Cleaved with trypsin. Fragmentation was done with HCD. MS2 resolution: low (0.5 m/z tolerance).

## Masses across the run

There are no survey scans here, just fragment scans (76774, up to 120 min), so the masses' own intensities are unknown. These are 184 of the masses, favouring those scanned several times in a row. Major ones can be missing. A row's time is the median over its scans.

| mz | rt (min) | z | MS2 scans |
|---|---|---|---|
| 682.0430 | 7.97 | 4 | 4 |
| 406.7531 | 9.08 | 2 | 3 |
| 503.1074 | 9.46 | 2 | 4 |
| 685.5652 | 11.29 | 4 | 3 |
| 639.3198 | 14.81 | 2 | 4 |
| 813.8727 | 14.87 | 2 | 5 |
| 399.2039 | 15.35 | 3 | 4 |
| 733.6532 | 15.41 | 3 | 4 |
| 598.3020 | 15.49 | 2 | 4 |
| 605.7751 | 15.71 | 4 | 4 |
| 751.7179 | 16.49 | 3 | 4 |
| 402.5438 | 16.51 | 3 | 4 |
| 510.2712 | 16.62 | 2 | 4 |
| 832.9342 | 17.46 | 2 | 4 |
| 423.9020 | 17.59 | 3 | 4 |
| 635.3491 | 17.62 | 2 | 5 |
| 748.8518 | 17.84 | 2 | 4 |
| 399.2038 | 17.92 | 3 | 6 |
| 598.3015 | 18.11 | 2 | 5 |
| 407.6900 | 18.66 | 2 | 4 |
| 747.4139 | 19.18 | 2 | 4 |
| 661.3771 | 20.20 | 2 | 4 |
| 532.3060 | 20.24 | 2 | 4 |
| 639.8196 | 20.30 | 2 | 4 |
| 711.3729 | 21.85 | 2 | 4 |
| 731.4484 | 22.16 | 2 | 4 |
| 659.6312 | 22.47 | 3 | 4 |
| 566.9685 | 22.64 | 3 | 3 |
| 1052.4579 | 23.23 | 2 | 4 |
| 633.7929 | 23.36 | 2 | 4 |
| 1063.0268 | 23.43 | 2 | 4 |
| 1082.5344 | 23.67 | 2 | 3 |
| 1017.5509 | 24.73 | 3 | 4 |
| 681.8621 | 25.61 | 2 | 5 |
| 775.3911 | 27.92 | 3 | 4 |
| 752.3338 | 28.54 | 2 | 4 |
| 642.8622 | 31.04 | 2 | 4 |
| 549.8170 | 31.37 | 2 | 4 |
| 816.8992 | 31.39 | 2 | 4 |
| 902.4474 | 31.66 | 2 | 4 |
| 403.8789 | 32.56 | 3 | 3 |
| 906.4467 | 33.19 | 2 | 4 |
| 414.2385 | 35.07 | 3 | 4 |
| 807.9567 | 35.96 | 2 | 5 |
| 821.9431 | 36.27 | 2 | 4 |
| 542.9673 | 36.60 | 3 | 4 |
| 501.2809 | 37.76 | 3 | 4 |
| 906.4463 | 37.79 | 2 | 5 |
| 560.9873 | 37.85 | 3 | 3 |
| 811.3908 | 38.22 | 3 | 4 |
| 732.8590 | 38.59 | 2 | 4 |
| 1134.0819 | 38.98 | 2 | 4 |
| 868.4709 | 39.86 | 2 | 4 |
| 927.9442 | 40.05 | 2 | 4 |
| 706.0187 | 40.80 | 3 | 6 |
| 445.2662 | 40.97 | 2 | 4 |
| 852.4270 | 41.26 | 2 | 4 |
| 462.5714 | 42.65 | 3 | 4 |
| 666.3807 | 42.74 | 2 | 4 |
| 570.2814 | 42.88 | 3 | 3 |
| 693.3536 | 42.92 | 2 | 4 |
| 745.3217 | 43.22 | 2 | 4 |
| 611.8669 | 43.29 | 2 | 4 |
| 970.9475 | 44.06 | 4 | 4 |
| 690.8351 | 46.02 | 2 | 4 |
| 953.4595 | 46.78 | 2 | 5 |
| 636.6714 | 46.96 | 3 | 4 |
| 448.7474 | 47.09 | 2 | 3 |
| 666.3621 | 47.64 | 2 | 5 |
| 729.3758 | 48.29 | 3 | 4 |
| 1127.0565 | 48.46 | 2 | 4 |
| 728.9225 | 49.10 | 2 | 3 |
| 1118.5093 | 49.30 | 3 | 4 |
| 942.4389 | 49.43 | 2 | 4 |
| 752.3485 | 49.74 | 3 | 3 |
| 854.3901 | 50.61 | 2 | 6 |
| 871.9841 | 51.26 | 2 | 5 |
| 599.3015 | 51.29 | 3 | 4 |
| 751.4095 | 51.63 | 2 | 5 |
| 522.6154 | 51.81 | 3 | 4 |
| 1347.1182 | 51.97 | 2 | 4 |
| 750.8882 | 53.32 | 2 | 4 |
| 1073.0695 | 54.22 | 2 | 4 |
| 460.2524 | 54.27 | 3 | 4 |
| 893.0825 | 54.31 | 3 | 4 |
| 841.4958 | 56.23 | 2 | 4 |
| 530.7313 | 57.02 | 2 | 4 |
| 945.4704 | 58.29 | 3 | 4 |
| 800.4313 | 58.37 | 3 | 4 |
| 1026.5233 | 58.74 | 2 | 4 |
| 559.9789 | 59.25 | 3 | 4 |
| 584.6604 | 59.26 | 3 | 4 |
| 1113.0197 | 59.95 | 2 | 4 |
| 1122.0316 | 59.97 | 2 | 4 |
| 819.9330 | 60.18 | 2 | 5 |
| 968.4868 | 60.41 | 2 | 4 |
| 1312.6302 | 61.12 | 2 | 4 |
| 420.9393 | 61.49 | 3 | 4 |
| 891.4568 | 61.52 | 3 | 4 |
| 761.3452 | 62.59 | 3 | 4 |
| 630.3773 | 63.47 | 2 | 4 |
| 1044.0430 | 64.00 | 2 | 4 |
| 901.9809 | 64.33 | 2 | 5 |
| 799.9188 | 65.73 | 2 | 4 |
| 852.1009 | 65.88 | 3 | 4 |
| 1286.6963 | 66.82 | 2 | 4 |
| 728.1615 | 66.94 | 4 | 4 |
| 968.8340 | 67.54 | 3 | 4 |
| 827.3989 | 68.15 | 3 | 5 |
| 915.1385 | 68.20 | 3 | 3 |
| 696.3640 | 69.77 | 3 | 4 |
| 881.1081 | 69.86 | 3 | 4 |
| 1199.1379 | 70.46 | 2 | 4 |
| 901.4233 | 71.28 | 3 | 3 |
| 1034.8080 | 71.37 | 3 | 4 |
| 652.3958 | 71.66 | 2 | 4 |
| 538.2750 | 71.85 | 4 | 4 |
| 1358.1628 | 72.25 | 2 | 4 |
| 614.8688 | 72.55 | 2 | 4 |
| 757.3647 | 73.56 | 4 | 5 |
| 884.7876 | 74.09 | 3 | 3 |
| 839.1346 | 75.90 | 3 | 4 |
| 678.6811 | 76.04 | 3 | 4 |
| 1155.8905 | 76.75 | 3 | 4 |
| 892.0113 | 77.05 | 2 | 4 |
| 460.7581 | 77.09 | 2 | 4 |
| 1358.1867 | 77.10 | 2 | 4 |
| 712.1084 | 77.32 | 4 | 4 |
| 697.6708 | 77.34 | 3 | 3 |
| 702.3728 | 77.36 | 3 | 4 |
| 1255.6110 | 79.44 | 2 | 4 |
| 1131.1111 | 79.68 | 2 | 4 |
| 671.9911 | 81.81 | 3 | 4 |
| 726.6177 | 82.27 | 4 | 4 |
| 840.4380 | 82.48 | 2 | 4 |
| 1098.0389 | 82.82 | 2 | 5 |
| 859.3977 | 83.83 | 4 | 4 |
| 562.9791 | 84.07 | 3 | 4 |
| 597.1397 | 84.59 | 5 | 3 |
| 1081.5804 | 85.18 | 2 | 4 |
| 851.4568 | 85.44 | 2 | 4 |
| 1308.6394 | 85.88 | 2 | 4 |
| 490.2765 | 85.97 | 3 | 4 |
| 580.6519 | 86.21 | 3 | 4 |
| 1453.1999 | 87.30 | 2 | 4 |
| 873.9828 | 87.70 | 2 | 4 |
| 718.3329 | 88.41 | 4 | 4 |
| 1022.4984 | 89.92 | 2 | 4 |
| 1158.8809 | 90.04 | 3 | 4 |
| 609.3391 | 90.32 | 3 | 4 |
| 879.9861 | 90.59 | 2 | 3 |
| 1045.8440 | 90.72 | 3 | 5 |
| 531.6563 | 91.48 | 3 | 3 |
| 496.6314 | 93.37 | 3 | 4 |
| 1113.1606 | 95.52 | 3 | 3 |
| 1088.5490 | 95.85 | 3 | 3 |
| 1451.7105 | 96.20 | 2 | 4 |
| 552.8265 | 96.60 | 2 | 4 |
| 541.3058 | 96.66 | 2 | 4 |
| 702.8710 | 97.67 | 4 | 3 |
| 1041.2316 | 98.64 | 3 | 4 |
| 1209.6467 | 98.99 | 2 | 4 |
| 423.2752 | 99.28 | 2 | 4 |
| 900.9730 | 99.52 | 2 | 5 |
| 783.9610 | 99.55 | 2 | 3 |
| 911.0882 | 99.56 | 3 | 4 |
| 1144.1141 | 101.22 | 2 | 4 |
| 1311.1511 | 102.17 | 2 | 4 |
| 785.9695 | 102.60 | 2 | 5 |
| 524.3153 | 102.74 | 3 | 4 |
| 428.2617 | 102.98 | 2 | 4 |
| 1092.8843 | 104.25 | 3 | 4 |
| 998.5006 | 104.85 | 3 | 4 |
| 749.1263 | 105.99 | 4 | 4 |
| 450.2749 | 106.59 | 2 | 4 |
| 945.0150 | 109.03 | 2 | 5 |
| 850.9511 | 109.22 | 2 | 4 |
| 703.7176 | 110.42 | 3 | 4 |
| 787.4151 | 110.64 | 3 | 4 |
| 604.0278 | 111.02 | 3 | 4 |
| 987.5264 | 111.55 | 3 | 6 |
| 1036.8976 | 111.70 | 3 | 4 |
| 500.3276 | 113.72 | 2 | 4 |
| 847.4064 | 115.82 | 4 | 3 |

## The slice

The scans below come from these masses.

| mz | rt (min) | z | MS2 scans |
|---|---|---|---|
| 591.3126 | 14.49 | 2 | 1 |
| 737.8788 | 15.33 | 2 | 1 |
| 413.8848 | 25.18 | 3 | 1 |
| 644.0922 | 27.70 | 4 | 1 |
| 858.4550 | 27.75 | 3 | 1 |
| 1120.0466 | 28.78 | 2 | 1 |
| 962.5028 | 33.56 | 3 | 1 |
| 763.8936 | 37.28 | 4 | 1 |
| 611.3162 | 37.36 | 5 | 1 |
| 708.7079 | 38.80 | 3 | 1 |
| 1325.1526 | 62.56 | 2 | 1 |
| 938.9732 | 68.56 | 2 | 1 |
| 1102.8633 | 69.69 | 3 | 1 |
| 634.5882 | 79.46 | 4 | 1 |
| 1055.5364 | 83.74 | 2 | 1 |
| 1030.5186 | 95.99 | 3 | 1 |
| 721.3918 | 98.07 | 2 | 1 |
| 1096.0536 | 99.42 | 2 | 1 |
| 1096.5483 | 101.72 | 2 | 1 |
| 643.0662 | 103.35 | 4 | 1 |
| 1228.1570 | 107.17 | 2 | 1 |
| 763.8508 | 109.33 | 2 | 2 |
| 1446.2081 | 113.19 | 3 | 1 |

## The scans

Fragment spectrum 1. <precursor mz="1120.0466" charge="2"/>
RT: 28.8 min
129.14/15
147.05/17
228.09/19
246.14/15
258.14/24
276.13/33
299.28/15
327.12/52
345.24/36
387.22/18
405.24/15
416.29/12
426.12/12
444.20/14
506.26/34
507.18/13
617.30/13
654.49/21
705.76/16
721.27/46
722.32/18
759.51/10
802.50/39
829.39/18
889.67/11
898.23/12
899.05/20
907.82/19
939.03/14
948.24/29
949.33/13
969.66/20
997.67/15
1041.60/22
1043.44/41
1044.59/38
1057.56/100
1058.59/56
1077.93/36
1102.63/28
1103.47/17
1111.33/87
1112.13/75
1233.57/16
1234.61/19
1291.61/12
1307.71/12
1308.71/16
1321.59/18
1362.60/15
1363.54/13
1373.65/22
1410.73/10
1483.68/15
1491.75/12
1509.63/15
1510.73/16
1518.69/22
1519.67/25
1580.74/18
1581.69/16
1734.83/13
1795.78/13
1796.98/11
Peptide call: ASSVVNTAFEQREVSQTEEK (almost certain)
Ion assignments: y1 147.05 | y2 276.13 | y3 405.24 | y4 506.26 | y6 721.27 | y10 1233.57 | y11 1362.60 | y12 1509.63 | y13 1580.74 | y15 1795.78 | y16²⁺ 948.24 | y17²⁺ 997.67 | b3 246.14 | b4 345.24 | b5 444.20 | b14 1518.69 | y1-H2O 129.14 | y2-H2O 258.14 | y3-H2O 387.22 | y12-H2O 1491.75 | y16-H2O²⁺ 939.03 | b3-H2O 228.09 | b4-H2O 327.12 | b5-H2O 426.12 | a5 416.29 | y5-NH3 or y10²⁺ 617.30 | p-H2O²⁺ 1111.33 | y4 13C 507.18 | y6 13C 722.32 | y11 13C 1363.54 | y12 13C 1510.73 | b14 13C 1519.67 | y13 13C 1581.69 | y15 13C 1796.98

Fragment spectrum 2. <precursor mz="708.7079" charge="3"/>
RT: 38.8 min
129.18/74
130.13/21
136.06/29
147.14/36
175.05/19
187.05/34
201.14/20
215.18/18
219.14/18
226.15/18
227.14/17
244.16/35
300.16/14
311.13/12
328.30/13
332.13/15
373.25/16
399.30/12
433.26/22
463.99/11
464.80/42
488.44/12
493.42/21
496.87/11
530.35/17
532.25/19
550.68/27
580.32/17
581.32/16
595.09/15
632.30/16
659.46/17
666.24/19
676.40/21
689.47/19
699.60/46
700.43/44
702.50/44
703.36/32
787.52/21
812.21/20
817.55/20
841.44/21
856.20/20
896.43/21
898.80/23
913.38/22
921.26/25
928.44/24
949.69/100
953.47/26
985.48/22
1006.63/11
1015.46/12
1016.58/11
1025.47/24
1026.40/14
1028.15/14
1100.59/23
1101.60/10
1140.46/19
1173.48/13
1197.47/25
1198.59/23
Peptide call: AGVTFRYTENGPEGLVTGKK (almost certain)
Ion assignments: y1 147.14 | y3 332.13 | y4 433.26 | y5 532.25 | y7 702.50 | y9 928.44 | y9²⁺ 464.80 | y10 985.48 | y10²⁺ 493.42 | y16²⁺ 898.80 | y18³⁺ 666.24 | b6 632.30 | b8 896.43 | b9 1025.47 | b4-H2O 311.13 | b2 or y1-H2O 129.18 | y11²⁺ or y15³⁺ 550.68 | imm Y 136.06 | b9 13C 1026.40

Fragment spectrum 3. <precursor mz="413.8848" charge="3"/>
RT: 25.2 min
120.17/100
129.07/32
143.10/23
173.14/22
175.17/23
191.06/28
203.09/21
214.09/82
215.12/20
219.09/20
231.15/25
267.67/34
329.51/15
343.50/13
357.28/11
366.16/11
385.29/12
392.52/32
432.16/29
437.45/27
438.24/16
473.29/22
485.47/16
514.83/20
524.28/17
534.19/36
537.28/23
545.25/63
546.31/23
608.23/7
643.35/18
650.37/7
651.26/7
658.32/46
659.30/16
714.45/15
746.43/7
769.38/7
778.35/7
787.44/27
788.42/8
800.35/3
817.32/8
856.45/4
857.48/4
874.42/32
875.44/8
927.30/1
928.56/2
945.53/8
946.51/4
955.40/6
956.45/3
Peptide call: FM[+15.9949]ASEIIREK (almost certain)
Ion assignments: y3 432.16 | y4 545.25 | y5 658.32 | y5²⁺ 329.51 | y6 787.44 | y7 874.42 | y8 945.53 | y8²⁺ 473.29 | b3 366.16 | y1-H2O 129.07 | y6-H2O 769.38 | y6-H2O²⁺ 385.29 | y7-H2O 856.45 | imm F 120.17 | y4 13C 546.31 | y5 13C 659.30 | y6 13C 788.42 | y7 13C 875.44

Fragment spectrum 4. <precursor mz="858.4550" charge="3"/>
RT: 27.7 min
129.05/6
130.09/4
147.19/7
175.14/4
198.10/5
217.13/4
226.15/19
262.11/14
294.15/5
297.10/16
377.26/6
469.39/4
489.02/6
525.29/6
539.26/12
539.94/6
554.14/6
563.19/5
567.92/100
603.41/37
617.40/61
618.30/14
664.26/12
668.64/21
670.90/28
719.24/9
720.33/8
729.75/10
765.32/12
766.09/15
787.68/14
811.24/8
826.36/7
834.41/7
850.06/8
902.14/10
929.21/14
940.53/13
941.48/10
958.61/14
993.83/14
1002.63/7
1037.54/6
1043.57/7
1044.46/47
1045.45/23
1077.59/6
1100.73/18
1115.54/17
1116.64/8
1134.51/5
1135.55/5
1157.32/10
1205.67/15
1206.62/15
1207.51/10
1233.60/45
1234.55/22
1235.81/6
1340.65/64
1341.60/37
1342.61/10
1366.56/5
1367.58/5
Peptide call: IHRQIYEHGVPQAPLAVTGETEK (almost certain)
Ion assignments: y1 147.19 | y3 377.26 | y5 563.19 | y6 664.26 | y8 834.41 | y10 1044.46 | y11 1115.54 | y13 1340.65 | y13²⁺ 670.90 | b7 940.53 | b8 1077.59 | b8²⁺ 539.26 | b9 1134.51 | b9²⁺ 567.92 | b10 1233.60 | b10²⁺ 617.40 | b12²⁺ 729.75 | b13²⁺ 765.32 | y1-H2O 129.05 | y10 13C 1045.45 | y11 13C 1116.64 | b9 13C 1135.55 | b10 13C 1234.55 | y13 13C 1341.60

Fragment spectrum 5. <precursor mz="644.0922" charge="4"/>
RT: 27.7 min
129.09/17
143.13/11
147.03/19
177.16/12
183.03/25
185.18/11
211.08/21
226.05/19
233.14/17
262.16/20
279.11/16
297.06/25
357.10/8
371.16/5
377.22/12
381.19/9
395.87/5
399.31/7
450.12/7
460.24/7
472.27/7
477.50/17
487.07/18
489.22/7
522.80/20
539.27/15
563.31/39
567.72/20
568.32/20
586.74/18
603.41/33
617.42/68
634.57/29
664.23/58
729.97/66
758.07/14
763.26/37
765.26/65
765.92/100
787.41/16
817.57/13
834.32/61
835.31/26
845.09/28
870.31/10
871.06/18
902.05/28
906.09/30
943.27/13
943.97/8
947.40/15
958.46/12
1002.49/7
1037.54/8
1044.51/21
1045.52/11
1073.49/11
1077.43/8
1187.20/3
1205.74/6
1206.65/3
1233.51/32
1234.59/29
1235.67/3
The same neutral mass as scan 4, at another charge and at about the same time. Shared peaks include scan 4's b12²⁺, b13²⁺, y1, y3, y5, y6, y8 and y10.
Peptide call: IHRQIYEHGVPQAPLAVTGETEK (almost certain)
Ion assignments: y1 147.03 | y3 377.22 | y5 563.31 | y6 664.23 | y7 763.26 | y8 834.32 | y9 947.40 | y10 1044.51 | y10²⁺ 522.80 | y16²⁺ 817.57 | b8 1077.43 | b9²⁺ 567.72 | b10 1233.51 | b10²⁺ 617.42 | b12²⁺ 729.97 | b12³⁺ 487.07 | b13²⁺ 765.26 | b15²⁺ 870.31 | b16²⁺ 906.09 | y1-H2O 129.09 | y4-NH3 489.22 | b2-H2O 233.14 | y8 13C 835.31 | y10 13C 1045.52 | b10 13C 1234.59

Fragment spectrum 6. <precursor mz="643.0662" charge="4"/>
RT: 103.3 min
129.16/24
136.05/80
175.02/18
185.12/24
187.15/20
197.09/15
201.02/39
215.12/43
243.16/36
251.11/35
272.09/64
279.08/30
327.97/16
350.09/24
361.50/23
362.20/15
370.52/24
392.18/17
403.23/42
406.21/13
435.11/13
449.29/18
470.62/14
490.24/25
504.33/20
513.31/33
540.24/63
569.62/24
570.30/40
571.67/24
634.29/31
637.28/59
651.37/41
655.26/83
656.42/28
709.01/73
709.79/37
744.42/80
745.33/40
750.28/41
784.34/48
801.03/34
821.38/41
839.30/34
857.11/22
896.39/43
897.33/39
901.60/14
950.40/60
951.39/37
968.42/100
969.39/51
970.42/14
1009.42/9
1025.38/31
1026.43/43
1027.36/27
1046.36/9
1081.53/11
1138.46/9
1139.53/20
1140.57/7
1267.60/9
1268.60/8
Peptide call: EIQHFIAELADYLELEN[+0.9840]HMPR (highly likely)
Ion assignments: y1 175.02 | y2 272.09 | y3 403.23 | y4 540.24 | y6 784.34 | y7²⁺ 449.29 | y8 1026.43 | y9 1139.53 | y9²⁺ 570.30 | y10³⁺ 435.11 | y15²⁺ 901.60 | b2 243.16 | b7 839.30 | b8 968.42 | b9 1081.53 | b11 1267.60 | b11²⁺ 634.29 | y8-NH3 1009.42 | y14-H2O²⁺ 857.11 | b4-H2O 490.24 | b7-H2O 821.38 | b8-H2O 950.40 | a2 215.12 | y5²⁺ or b5²⁺ 327.97 | y5-H2O or b5-H2O 637.28 | y5 or b5 655.26 | imm Y 136.05 | b8-H2O 13C 951.39 | b8 13C 969.39 | y8 13C 1027.36 | b11 13C 1268.60

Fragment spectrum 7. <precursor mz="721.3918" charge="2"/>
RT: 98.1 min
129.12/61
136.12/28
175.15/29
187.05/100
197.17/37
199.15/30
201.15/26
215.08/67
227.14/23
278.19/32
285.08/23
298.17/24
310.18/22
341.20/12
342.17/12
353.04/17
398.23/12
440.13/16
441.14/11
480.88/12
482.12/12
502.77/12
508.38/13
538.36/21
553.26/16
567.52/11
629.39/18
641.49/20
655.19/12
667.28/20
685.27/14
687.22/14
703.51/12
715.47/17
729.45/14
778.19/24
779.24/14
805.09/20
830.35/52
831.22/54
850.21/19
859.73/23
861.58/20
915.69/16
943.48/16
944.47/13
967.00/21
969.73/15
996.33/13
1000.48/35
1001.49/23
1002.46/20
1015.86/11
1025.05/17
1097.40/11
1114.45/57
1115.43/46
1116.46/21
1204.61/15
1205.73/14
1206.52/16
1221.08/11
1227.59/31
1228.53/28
Peptide call: LTLNGIYEFIMK (almost certain)
Ion assignments: y2 278.19 | y4 538.36 | y5 667.28 | y6 830.35 | y7 943.48 | y8 1000.48 | y9 1114.45 | y10 1227.59 | b2 215.08 | y1-H2O 129.12 | b2-H2O 197.17 | b3-H2O 310.18 | b5-NH3 482.12 | a2 187.05 | imm Y 136.12 | y8 13C 1001.49 | y9 13C 1115.43 | y10 13C 1228.53

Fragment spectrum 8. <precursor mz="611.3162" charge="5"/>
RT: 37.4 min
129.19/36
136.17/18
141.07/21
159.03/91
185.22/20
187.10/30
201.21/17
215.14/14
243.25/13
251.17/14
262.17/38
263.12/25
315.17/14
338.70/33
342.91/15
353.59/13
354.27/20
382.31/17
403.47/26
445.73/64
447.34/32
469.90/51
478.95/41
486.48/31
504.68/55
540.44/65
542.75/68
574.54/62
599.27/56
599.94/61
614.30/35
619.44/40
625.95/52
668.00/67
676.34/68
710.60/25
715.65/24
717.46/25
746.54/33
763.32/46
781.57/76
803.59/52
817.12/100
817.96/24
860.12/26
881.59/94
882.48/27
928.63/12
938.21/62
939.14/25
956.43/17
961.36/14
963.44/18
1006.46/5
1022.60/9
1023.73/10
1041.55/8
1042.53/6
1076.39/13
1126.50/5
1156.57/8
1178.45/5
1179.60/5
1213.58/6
Peptide call: ADWQVRHDAVLEAGGLHIIGTERHESR (almost certain)
Ion assignments: y2 262.17 | y5²⁺ 342.91 | y8²⁺ 486.48 | y9²⁺ 542.75 | y10²⁺ 599.27 | y11²⁺ 668.00 | y14²⁺ 781.57 | y15²⁺ 817.12 | y16²⁺ 881.59 | y17²⁺ 938.21 | y17³⁺ 625.95 | y25³⁺ 956.43 | b2 187.10 | b4²⁺ 251.17 | b7²⁺ 447.34 | b8²⁺ 504.68 | b9²⁺ 540.44 | b10 1178.45 | b13²⁺ 746.54 | b15²⁺ 803.59 | b16²⁺ 860.12 | b17²⁺ 928.63 | b17³⁺ 619.44 | b19²⁺ 1041.55 | y10-H2O 1179.60 | imm W 159.03

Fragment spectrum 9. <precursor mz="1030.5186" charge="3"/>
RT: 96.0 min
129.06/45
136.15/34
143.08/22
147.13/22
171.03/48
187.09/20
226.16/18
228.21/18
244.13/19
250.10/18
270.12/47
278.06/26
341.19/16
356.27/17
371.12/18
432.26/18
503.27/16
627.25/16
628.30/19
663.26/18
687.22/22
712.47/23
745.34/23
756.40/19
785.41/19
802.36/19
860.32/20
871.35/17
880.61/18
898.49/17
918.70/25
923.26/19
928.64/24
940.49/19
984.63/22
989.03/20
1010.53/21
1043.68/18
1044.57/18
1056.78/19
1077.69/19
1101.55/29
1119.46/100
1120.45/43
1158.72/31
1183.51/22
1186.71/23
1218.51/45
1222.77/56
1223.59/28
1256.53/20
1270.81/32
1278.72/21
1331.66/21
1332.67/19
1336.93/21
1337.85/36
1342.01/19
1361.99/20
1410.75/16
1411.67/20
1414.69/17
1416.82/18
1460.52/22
Peptide call: VAVFTQGAN[+0.9840]AEAAKAAGAELVGMEDLADQIK (about even)
Ion assignments: y1 147.13 | y4 503.27 | y6 687.22 | y7 802.36 | y10 1119.46 | y11 1218.51 | y12 1331.66 | y23²⁺ 1158.72 | y25²⁺ 1222.77 | y28²⁺ 1410.75 | b2 171.03 | b3 270.12 | y1-H2O 129.06 | y3-NH3 371.12 | b6-H2O 628.30 | b8-H2O 756.40 | a2 143.08 | y22²⁺ or y10-H2O 1101.55 | y13 or y29²⁺ 1460.52 | y10 13C 1120.45 | y12 13C 1332.67

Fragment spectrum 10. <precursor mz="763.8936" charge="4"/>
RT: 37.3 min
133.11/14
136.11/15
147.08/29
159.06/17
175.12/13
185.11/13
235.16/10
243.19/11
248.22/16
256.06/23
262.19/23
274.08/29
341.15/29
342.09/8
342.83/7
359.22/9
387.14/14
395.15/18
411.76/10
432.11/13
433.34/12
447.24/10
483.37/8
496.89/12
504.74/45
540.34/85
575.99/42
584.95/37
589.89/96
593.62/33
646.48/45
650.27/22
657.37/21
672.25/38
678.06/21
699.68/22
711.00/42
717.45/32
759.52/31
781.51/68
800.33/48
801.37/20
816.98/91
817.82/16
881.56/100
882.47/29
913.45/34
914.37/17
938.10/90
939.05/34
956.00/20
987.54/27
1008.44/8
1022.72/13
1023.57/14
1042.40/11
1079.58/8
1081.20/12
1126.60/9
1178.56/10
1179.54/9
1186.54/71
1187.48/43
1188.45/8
Same neutral mass as scan 8, at another charge and at about the same time. The peaks in common include scan 8's b9²⁺, b10, y2, y5²⁺, y14²⁺, y15²⁺, y16²⁺ and y17²⁺.
Peptide call: ADWQVRHDAVLEAGGLHIIGTERHESR (almost certain)
Ion assignments: y1 175.12 | y2 262.19 | y5²⁺ 342.83 | y14²⁺ 781.51 | y15²⁺ 816.98 | y16²⁺ 881.56 | y17²⁺ 938.10 | y18²⁺ 987.54 | b7²⁺ 447.24 | b8 1008.44 | b8²⁺ 504.74 | b9 1079.58 | b9²⁺ 540.34 | b10 1178.56 | b10²⁺ 589.89 | b11²⁺ 646.48 | b12²⁺ 711.00 | b4-H2O 483.37 | p-H2O⁴⁺ 759.52 | imm W 159.06 | b10 13C 1179.54

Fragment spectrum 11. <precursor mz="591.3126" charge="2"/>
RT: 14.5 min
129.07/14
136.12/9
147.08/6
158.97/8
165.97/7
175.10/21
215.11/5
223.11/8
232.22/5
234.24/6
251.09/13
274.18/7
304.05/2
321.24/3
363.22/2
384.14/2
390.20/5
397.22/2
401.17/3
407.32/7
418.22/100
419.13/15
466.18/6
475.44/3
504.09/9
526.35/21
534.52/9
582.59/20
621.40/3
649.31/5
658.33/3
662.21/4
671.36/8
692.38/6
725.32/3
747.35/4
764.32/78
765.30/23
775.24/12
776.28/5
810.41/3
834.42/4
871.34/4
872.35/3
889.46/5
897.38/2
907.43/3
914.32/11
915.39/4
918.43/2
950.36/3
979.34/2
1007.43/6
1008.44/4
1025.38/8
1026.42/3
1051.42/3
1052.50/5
Peptide call: IHRLEDWGR (almost certain)
Ion assignments: y1 175.10 | y2 232.22 | y3 418.22 | y5 662.21 | y6 775.24 | y7²⁺ 466.18 | y8²⁺ 534.52 | b2 251.09 | b3 407.32 | b5 649.31 | b6 764.32 | b7 950.36 | b8 1007.43 | y2-NH3 215.11 | y3-NH3 401.17 | y7-NH3 914.32 | y8-NH3 1051.42 | b3-NH3 390.20 | b6-NH3 747.35 | a2 223.11 | p-H2O²⁺ 582.59 | imm W 158.97 | y3 13C 419.13 | b6 13C 765.30 | y6 13C 776.28 | y7-NH3 13C 915.39 | b8 13C 1008.44

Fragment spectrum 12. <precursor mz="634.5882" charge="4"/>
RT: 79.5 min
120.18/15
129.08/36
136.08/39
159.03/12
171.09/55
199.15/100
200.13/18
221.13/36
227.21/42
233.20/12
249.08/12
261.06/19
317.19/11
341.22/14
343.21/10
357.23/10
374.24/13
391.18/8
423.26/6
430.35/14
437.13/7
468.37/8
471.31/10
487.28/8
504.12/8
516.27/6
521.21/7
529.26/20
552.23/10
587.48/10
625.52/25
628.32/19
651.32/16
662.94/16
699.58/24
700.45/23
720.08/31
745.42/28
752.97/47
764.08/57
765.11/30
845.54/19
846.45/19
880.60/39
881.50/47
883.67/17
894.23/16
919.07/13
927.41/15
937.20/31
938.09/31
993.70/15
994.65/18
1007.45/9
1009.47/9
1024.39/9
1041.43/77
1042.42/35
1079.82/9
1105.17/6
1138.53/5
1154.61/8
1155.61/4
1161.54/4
Peptide call: KLN[+0.9840]GDVAATERELQYTSEVLGLK (highly likely)
Ion assignments: y3 317.19 | y3²⁺ 159.03 | y4 430.35 | y7 745.42 | y8 846.45 | y9 1009.47 | y15²⁺ 883.67 | y16²⁺ 919.07 | b3 357.23 | b6 628.32 | b14²⁺ 764.08 | b15²⁺ 845.54 | y1-H2O 129.08 | b5 or y5 529.26 | imm Y 136.08

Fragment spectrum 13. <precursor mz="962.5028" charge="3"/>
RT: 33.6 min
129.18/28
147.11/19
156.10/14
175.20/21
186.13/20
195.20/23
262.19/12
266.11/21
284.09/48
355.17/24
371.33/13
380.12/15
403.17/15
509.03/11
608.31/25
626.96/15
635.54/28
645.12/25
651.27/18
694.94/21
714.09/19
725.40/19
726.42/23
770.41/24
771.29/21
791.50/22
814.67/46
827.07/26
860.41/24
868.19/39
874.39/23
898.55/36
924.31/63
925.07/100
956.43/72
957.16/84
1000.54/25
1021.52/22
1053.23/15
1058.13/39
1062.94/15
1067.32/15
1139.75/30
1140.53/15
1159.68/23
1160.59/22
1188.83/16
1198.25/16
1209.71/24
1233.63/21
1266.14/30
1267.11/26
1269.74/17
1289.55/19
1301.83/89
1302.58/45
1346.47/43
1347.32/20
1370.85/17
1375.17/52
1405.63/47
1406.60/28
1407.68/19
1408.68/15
Peptide call: HGGQEVYHIHMHLLGGRPLGPMLAHK (almost certain)
Ion assignments: y1 147.11 | y2 284.09 | y3 355.17 | y12 1233.63 | y19²⁺ 1058.13 | y20²⁺ 1139.75 | y24²⁺ 1346.47 | y25²⁺ 1375.17 | b2 195.20 | b4 380.12 | b5 509.03 | b6 608.31 | b9 1021.52 | b11 1289.55 | b12²⁺ 714.09 | b13²⁺ 770.41 | b14²⁺ 827.07 | b19²⁺ 1067.32 | b22²⁺ 1209.71 | b23²⁺ 1266.14 | b24²⁺ 1301.83 | b24³⁺ 868.19 | y2-H2O 266.11 | y11-NH3 1159.68 | p-H2O³⁺ 956.43

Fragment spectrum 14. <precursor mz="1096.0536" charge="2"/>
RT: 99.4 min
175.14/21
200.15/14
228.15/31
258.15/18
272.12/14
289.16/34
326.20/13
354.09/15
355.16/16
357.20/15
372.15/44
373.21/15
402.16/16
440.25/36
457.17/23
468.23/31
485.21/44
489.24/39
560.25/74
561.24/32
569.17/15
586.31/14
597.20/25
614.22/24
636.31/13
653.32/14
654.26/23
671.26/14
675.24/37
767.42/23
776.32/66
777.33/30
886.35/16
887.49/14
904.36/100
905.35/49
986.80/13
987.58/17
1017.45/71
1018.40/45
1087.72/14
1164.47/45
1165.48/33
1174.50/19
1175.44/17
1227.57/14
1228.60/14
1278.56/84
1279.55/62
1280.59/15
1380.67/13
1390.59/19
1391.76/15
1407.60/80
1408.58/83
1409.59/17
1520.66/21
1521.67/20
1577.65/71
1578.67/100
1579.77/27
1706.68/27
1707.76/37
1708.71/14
Peptide call: SGLNLEGLENFIQTDASINR (almost certain)
Ion assignments: y1 175.14 | y2 289.16 | y3 402.16 | y4 489.24 | y5 560.25 | y6 675.24 | y7 776.32 | y8 904.36 | y9 1017.45 | y10 1164.47 | y11 1278.56 | y12 1407.60 | y13 1520.66 | y14 1577.65 | y15 1706.68 | b3 258.15 | b4 372.15 | b5 485.21 | b6 614.22 | b7 671.26 | b11 1174.50 | y2-NH3 272.12 | y8-H2O 886.35 | y12-NH3 1390.59 | b4-H2O 354.09 | b4-NH3 355.16 | b5-NH3 468.23 | b6-NH3 597.20 | b7-H2O 653.32 | b7-NH3 654.26 | b8-NH3 767.42 | a5 457.17 | a6 586.31 | b4 13C 373.21 | y5 13C 561.24 | y7 13C 777.33 | y8 13C 905.35 | y9 13C 1018.40 | y10 13C 1165.48 | b11 13C 1175.44 | y11 13C 1279.55 | y12-NH3 13C 1391.76 | y12 13C 1408.58 | y13 13C 1521.67

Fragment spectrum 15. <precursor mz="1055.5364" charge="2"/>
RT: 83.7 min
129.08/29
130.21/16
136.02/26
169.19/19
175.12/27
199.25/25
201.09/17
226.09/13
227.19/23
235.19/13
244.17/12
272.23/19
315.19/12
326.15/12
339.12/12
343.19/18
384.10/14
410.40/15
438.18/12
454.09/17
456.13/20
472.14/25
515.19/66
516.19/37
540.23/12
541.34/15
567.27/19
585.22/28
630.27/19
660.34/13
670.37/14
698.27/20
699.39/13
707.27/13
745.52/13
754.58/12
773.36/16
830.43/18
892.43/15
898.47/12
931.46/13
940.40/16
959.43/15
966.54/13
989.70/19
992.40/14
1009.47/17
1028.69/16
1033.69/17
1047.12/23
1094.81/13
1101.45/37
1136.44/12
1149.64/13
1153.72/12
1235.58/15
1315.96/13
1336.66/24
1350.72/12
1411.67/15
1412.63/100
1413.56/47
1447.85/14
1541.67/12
Peptide call: ILGGDLEPTLGN[+0.9840]VSLDPNER (highly likely)
Ion assignments: y1 175.12 | y4 515.19 | y5 630.27 | y7 830.43 | y10 1101.45 | y13 1412.63 | y14 1541.67 | b2 227.19 | b5 456.13 | b7 698.27 | b10 1009.47 | b5-H2O 438.18 | a2 199.25 | a6 541.34 | a7 670.37 | y13 13C 1413.56

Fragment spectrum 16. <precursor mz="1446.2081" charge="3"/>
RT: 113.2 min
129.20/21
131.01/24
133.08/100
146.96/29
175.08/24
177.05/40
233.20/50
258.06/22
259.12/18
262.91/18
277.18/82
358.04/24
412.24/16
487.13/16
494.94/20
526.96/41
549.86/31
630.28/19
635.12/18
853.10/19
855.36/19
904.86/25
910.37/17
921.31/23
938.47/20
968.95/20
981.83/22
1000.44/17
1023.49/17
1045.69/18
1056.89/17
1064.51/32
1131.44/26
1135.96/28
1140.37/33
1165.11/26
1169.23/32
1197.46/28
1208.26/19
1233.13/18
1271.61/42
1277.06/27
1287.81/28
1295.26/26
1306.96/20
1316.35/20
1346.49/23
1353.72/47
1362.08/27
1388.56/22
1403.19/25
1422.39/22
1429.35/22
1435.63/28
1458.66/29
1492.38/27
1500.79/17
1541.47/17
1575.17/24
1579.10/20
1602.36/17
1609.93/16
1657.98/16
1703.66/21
Peptide call: no reliable match

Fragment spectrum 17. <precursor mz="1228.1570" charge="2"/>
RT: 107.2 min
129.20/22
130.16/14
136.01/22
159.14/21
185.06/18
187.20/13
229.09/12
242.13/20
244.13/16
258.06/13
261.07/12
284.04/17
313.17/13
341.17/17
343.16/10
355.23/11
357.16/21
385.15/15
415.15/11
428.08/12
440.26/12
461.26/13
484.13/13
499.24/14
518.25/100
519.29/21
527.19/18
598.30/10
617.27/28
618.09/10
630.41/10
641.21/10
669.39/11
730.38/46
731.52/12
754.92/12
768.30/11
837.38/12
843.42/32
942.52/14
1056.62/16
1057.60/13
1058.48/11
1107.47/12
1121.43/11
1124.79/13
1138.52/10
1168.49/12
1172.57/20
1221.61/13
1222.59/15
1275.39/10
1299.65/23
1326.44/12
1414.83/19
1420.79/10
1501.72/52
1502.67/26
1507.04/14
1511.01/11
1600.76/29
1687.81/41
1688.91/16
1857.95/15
Peptide call: none found

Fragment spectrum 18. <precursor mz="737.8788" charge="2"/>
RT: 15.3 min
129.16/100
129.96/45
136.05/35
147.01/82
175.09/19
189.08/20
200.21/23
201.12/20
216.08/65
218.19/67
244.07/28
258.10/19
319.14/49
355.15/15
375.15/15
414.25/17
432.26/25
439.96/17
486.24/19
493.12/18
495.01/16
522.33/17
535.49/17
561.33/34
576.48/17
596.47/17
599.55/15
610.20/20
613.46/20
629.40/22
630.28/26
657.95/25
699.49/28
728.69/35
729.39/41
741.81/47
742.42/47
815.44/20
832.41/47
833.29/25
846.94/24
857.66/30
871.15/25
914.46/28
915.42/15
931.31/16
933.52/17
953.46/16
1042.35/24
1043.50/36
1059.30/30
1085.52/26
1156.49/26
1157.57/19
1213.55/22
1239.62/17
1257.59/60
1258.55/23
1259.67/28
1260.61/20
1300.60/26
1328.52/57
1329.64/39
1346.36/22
Peptide call: SQAEQVRDELTAK (almost certain)
Ion assignments: y1 147.01 | y2 218.19 | y3 319.14 | y4 432.26 | y5 561.33 | y7 832.41 | y11 1259.67 | y11²⁺ 630.28 | b2 216.08 | b8 914.46 | b9 1043.50 | b9²⁺ 522.33 | b10 1156.49 | b11 1257.59 | b11²⁺ 629.40 | b12 1328.52 | y1-H2O 129.16 | y2-H2O 200.21 | y4-H2O 414.25 | y7-NH3 815.44 | b11-H2O 1239.62 | a12 1300.60 | p-H2O²⁺ 728.69 | y7 13C 833.29 | b8 13C 915.42 | b10 13C 1157.57 | b11 13C 1258.55 | y11 13C 1260.61 | b12 13C 1329.64

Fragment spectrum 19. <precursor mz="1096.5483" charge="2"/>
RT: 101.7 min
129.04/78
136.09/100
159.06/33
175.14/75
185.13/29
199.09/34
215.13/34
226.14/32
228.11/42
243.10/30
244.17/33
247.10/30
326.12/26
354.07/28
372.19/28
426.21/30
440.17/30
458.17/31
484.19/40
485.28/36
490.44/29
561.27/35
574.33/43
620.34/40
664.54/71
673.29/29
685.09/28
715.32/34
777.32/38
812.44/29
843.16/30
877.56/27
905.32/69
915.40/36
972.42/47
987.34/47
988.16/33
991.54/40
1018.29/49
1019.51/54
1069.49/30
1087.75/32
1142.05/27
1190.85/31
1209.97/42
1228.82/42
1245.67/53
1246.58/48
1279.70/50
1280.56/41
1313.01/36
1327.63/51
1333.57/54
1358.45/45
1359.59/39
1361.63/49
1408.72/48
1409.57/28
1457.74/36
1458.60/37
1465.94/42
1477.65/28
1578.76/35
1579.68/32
Peptide call: SGLNLEGLENFIQTDASIN[+0.9840]R (highly likely)
Ion assignments: y1 175.14 | y4 490.44 | y5 561.27 | y7 777.32 | y8 905.32 | y11 1279.70 | y12 1408.72 | y14 1578.76 | b4 372.19 | b4-H2O 354.07 | p-H2O²⁺ 1087.75 | y11 13C 1280.56 | y12 13C 1409.57 | y14 13C 1579.68

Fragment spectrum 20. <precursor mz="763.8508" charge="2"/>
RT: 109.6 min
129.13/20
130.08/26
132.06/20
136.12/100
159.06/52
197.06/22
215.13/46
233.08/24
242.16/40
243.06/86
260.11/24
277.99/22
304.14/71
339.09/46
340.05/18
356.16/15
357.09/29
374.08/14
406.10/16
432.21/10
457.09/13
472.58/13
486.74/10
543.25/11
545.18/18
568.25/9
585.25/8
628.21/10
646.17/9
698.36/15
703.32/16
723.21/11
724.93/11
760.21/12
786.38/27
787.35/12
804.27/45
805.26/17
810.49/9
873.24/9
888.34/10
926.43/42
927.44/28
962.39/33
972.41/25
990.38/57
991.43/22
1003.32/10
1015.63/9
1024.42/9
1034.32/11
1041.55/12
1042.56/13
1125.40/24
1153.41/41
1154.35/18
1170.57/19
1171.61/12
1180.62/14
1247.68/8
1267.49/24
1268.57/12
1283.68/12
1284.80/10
Peptide call: ELMYWN[+0.9840]LDNTAR (less likely) / ELMYWNLDN[+0.9840]TAR (less likely)
The doubt is over which residue is modified.
Ion assignments, taking the likeliest candidate: y7 804.27 | y8 990.38 | y9 1153.41 | b2 243.06 | b3 374.08 | b5 723.21 | y7-H2O 786.38 | y8-H2O 972.41 | y10-NH3 1267.49 | b3-H2O 356.16 | a2 215.13 | imm Y 136.12 | imm W 159.06 | y7-H2O 13C 787.35 | y7 13C 805.26 | y8 13C 991.43 | y9 13C 1154.35 | y10-NH3 13C 1268.57

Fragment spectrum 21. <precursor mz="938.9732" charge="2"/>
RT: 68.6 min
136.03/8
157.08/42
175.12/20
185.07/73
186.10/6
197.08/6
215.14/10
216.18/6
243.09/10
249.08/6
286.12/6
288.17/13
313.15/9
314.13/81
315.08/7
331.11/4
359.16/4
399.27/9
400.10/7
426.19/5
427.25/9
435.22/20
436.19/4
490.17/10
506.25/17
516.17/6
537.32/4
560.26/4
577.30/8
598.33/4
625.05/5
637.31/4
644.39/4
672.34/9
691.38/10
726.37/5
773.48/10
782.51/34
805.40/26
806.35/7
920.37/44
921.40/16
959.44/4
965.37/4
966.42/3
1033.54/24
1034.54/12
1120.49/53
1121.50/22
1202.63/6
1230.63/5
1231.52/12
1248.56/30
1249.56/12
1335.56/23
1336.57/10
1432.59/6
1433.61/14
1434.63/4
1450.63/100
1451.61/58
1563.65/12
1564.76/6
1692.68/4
Peptide call: ALEIN[+0.9840]SQSLDNNAAFIR (highly likely)
Ion assignments: y1 175.12 | y2 288.17 | y3 435.22 | y4 506.25 | y5 577.30 | y6 691.38 | y7 805.40 | y8 920.37 | y9 1033.54 | y10 1120.49 | y11 1248.56 | y11²⁺ 625.05 | y12 1335.56 | y13 1450.63 | y14 1563.65 | y14²⁺ 782.51 | y15 1692.68 | b2 185.07 | b3 314.13 | b4 427.25 | y5-NH3 560.26 | y11-H2O 1230.63 | y11-NH3 1231.52 | y13-H2O 1432.59 | y13-NH3 1433.61 | y14-H2O²⁺ 773.48 | a2 157.08 | a3 286.12 | a4 399.27 | y3 13C 436.19 | y7 13C 806.35 | y8 13C 921.40 | y9 13C 1034.54 | y10 13C 1121.50 | y11 13C 1249.56 | y12 13C 1336.57 | y13-NH3 13C 1434.63 | y13 13C 1451.61 | y14 13C 1564.76

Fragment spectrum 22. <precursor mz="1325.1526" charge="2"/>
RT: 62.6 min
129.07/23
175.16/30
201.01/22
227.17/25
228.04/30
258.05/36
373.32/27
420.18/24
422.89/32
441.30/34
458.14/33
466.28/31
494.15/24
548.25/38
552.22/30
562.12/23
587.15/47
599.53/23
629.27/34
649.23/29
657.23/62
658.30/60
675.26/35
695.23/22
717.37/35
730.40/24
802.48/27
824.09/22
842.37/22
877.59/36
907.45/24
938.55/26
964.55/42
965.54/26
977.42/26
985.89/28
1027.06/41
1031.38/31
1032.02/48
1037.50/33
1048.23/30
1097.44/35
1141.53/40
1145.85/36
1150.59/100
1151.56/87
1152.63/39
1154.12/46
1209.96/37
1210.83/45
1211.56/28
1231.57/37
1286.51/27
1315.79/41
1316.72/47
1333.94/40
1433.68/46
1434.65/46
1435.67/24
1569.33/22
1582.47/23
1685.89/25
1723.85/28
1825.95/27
Peptide call: AEEQEPELTSTPNFVVEVTKTDGK with an M+1 precursor (highly likely)
Ion assignments: y4 420.18 | y5 548.25 | y6 649.23 | y8 877.59 | y13 1433.68 | y13²⁺ 717.37 | y19²⁺ 1032.02 | b2 201.01 | b4 458.14 | b5 587.15 | y1-H2O 129.07 | y7-H2O 730.40 | y15-H2O²⁺ 802.48 | b10-NH3 1097.44 | p-H2O²⁺ 1315.79 | y13 13C 1434.65

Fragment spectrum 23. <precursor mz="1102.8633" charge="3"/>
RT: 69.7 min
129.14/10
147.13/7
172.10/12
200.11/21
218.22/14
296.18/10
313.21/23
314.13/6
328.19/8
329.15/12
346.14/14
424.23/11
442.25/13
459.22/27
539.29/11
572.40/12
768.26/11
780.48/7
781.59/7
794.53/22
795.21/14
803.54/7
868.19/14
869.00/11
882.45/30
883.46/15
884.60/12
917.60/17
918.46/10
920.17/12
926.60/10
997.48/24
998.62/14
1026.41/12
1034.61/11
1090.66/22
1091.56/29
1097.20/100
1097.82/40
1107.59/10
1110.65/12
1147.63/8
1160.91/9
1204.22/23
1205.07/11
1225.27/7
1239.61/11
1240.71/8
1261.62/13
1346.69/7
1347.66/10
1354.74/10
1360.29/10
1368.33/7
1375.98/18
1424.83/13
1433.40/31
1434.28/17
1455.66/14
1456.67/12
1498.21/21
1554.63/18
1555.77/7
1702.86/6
Peptide call: QALEN[+0.9840]GDEEHGTSVHFVTDELDGGPVILQAK (about even)
Ion assignments: y1 147.13 | y2 218.22 | y3 346.14 | y4 459.22 | y5 572.40 | y9 882.45 | y10 997.48 | y11 1110.65 | y12 1239.61 | y13 1354.74 | y14 1455.66 | y17²⁺ 920.17 | y22²⁺ 1160.91 | y23²⁺ 1225.27 | y26²⁺ 1375.98 | y27²⁺ 1433.40 | b3 313.21 | b15²⁺ 803.54 | b17²⁺ 926.60 | b19²⁺ 1034.61 | b26²⁺ 1368.33 | b27²⁺ 1424.83 | y1-H2O 129.14 | y3-H2O 328.19 | y3-NH3 329.15 | b3-NH3 296.18 | b4-H2O 424.23 | a2 172.10 | b2 or y2-H2O 200.11 | b4 or y4-NH3 442.25 | y26³⁺ or b17-H2O²⁺ 917.60 | y15 or y29²⁺ 1554.63 | p-H2O³⁺ 1097.20 | y9 13C 883.46 | y10 13C 998.62 | y12 13C 1240.71 | y14 13C 1456.67

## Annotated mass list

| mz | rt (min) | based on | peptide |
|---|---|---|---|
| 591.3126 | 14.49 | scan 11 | IHRLEDWGR |
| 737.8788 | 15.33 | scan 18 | SQAEQVRDELTAK |
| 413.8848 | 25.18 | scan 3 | FM[+15.9949]ASEIIREK |
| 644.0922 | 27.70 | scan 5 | IHRQIYEHGVPQAPLAVTGETEK |
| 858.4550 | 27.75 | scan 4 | IHRQIYEHGVPQAPLAVTGETEK |
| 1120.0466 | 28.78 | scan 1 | ASSVVNTAFEQREVSQTEEK |
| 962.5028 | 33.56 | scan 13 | HGGQEVYHIHMHLLGGRPLGPMLAHK |
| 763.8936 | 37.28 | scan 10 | ADWQVRHDAVLEAGGLHIIGTERHESR |
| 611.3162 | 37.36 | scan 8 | ADWQVRHDAVLEAGGLHIIGTERHESR |
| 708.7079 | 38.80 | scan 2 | AGVTFRYTENGPEGLVTGKK |
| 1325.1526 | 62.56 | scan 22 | AEEQEPELTSTPNFVVEVTKTDGK with an M+1 precursor |
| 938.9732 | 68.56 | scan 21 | ALEIN[+0.9840]SQSLDNNAAFIR |
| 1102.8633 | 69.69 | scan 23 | QALEN[+0.9840]GDEEHGTSVHFVTDELDGGPVILQAK (uncertain) |
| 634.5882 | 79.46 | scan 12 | KLN[+0.9840]GDVAATERELQYTSEVLGLK |
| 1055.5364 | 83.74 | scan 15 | ILGGDLEPTLGN[+0.9840]VSLDPNER |
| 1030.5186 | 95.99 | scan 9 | VAVFTQGAN[+0.9840]AEAAKAAGAELVGMEDLADQIK (only a guess) |
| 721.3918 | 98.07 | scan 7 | LTLNGIYEFIMK |
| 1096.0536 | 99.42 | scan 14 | SGLNLEGLENFIQTDASINR |
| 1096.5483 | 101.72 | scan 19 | SGLNLEGLENFIQTDASIN[+0.9840]R |
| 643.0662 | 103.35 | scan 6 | EIQHFIAELADYLELEN[+0.9840]HMPR |
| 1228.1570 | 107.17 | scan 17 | unassigned |
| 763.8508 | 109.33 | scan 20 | ELMYWN[+0.9840]LDNTAR (only a guess) |
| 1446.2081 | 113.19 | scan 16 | unassigned |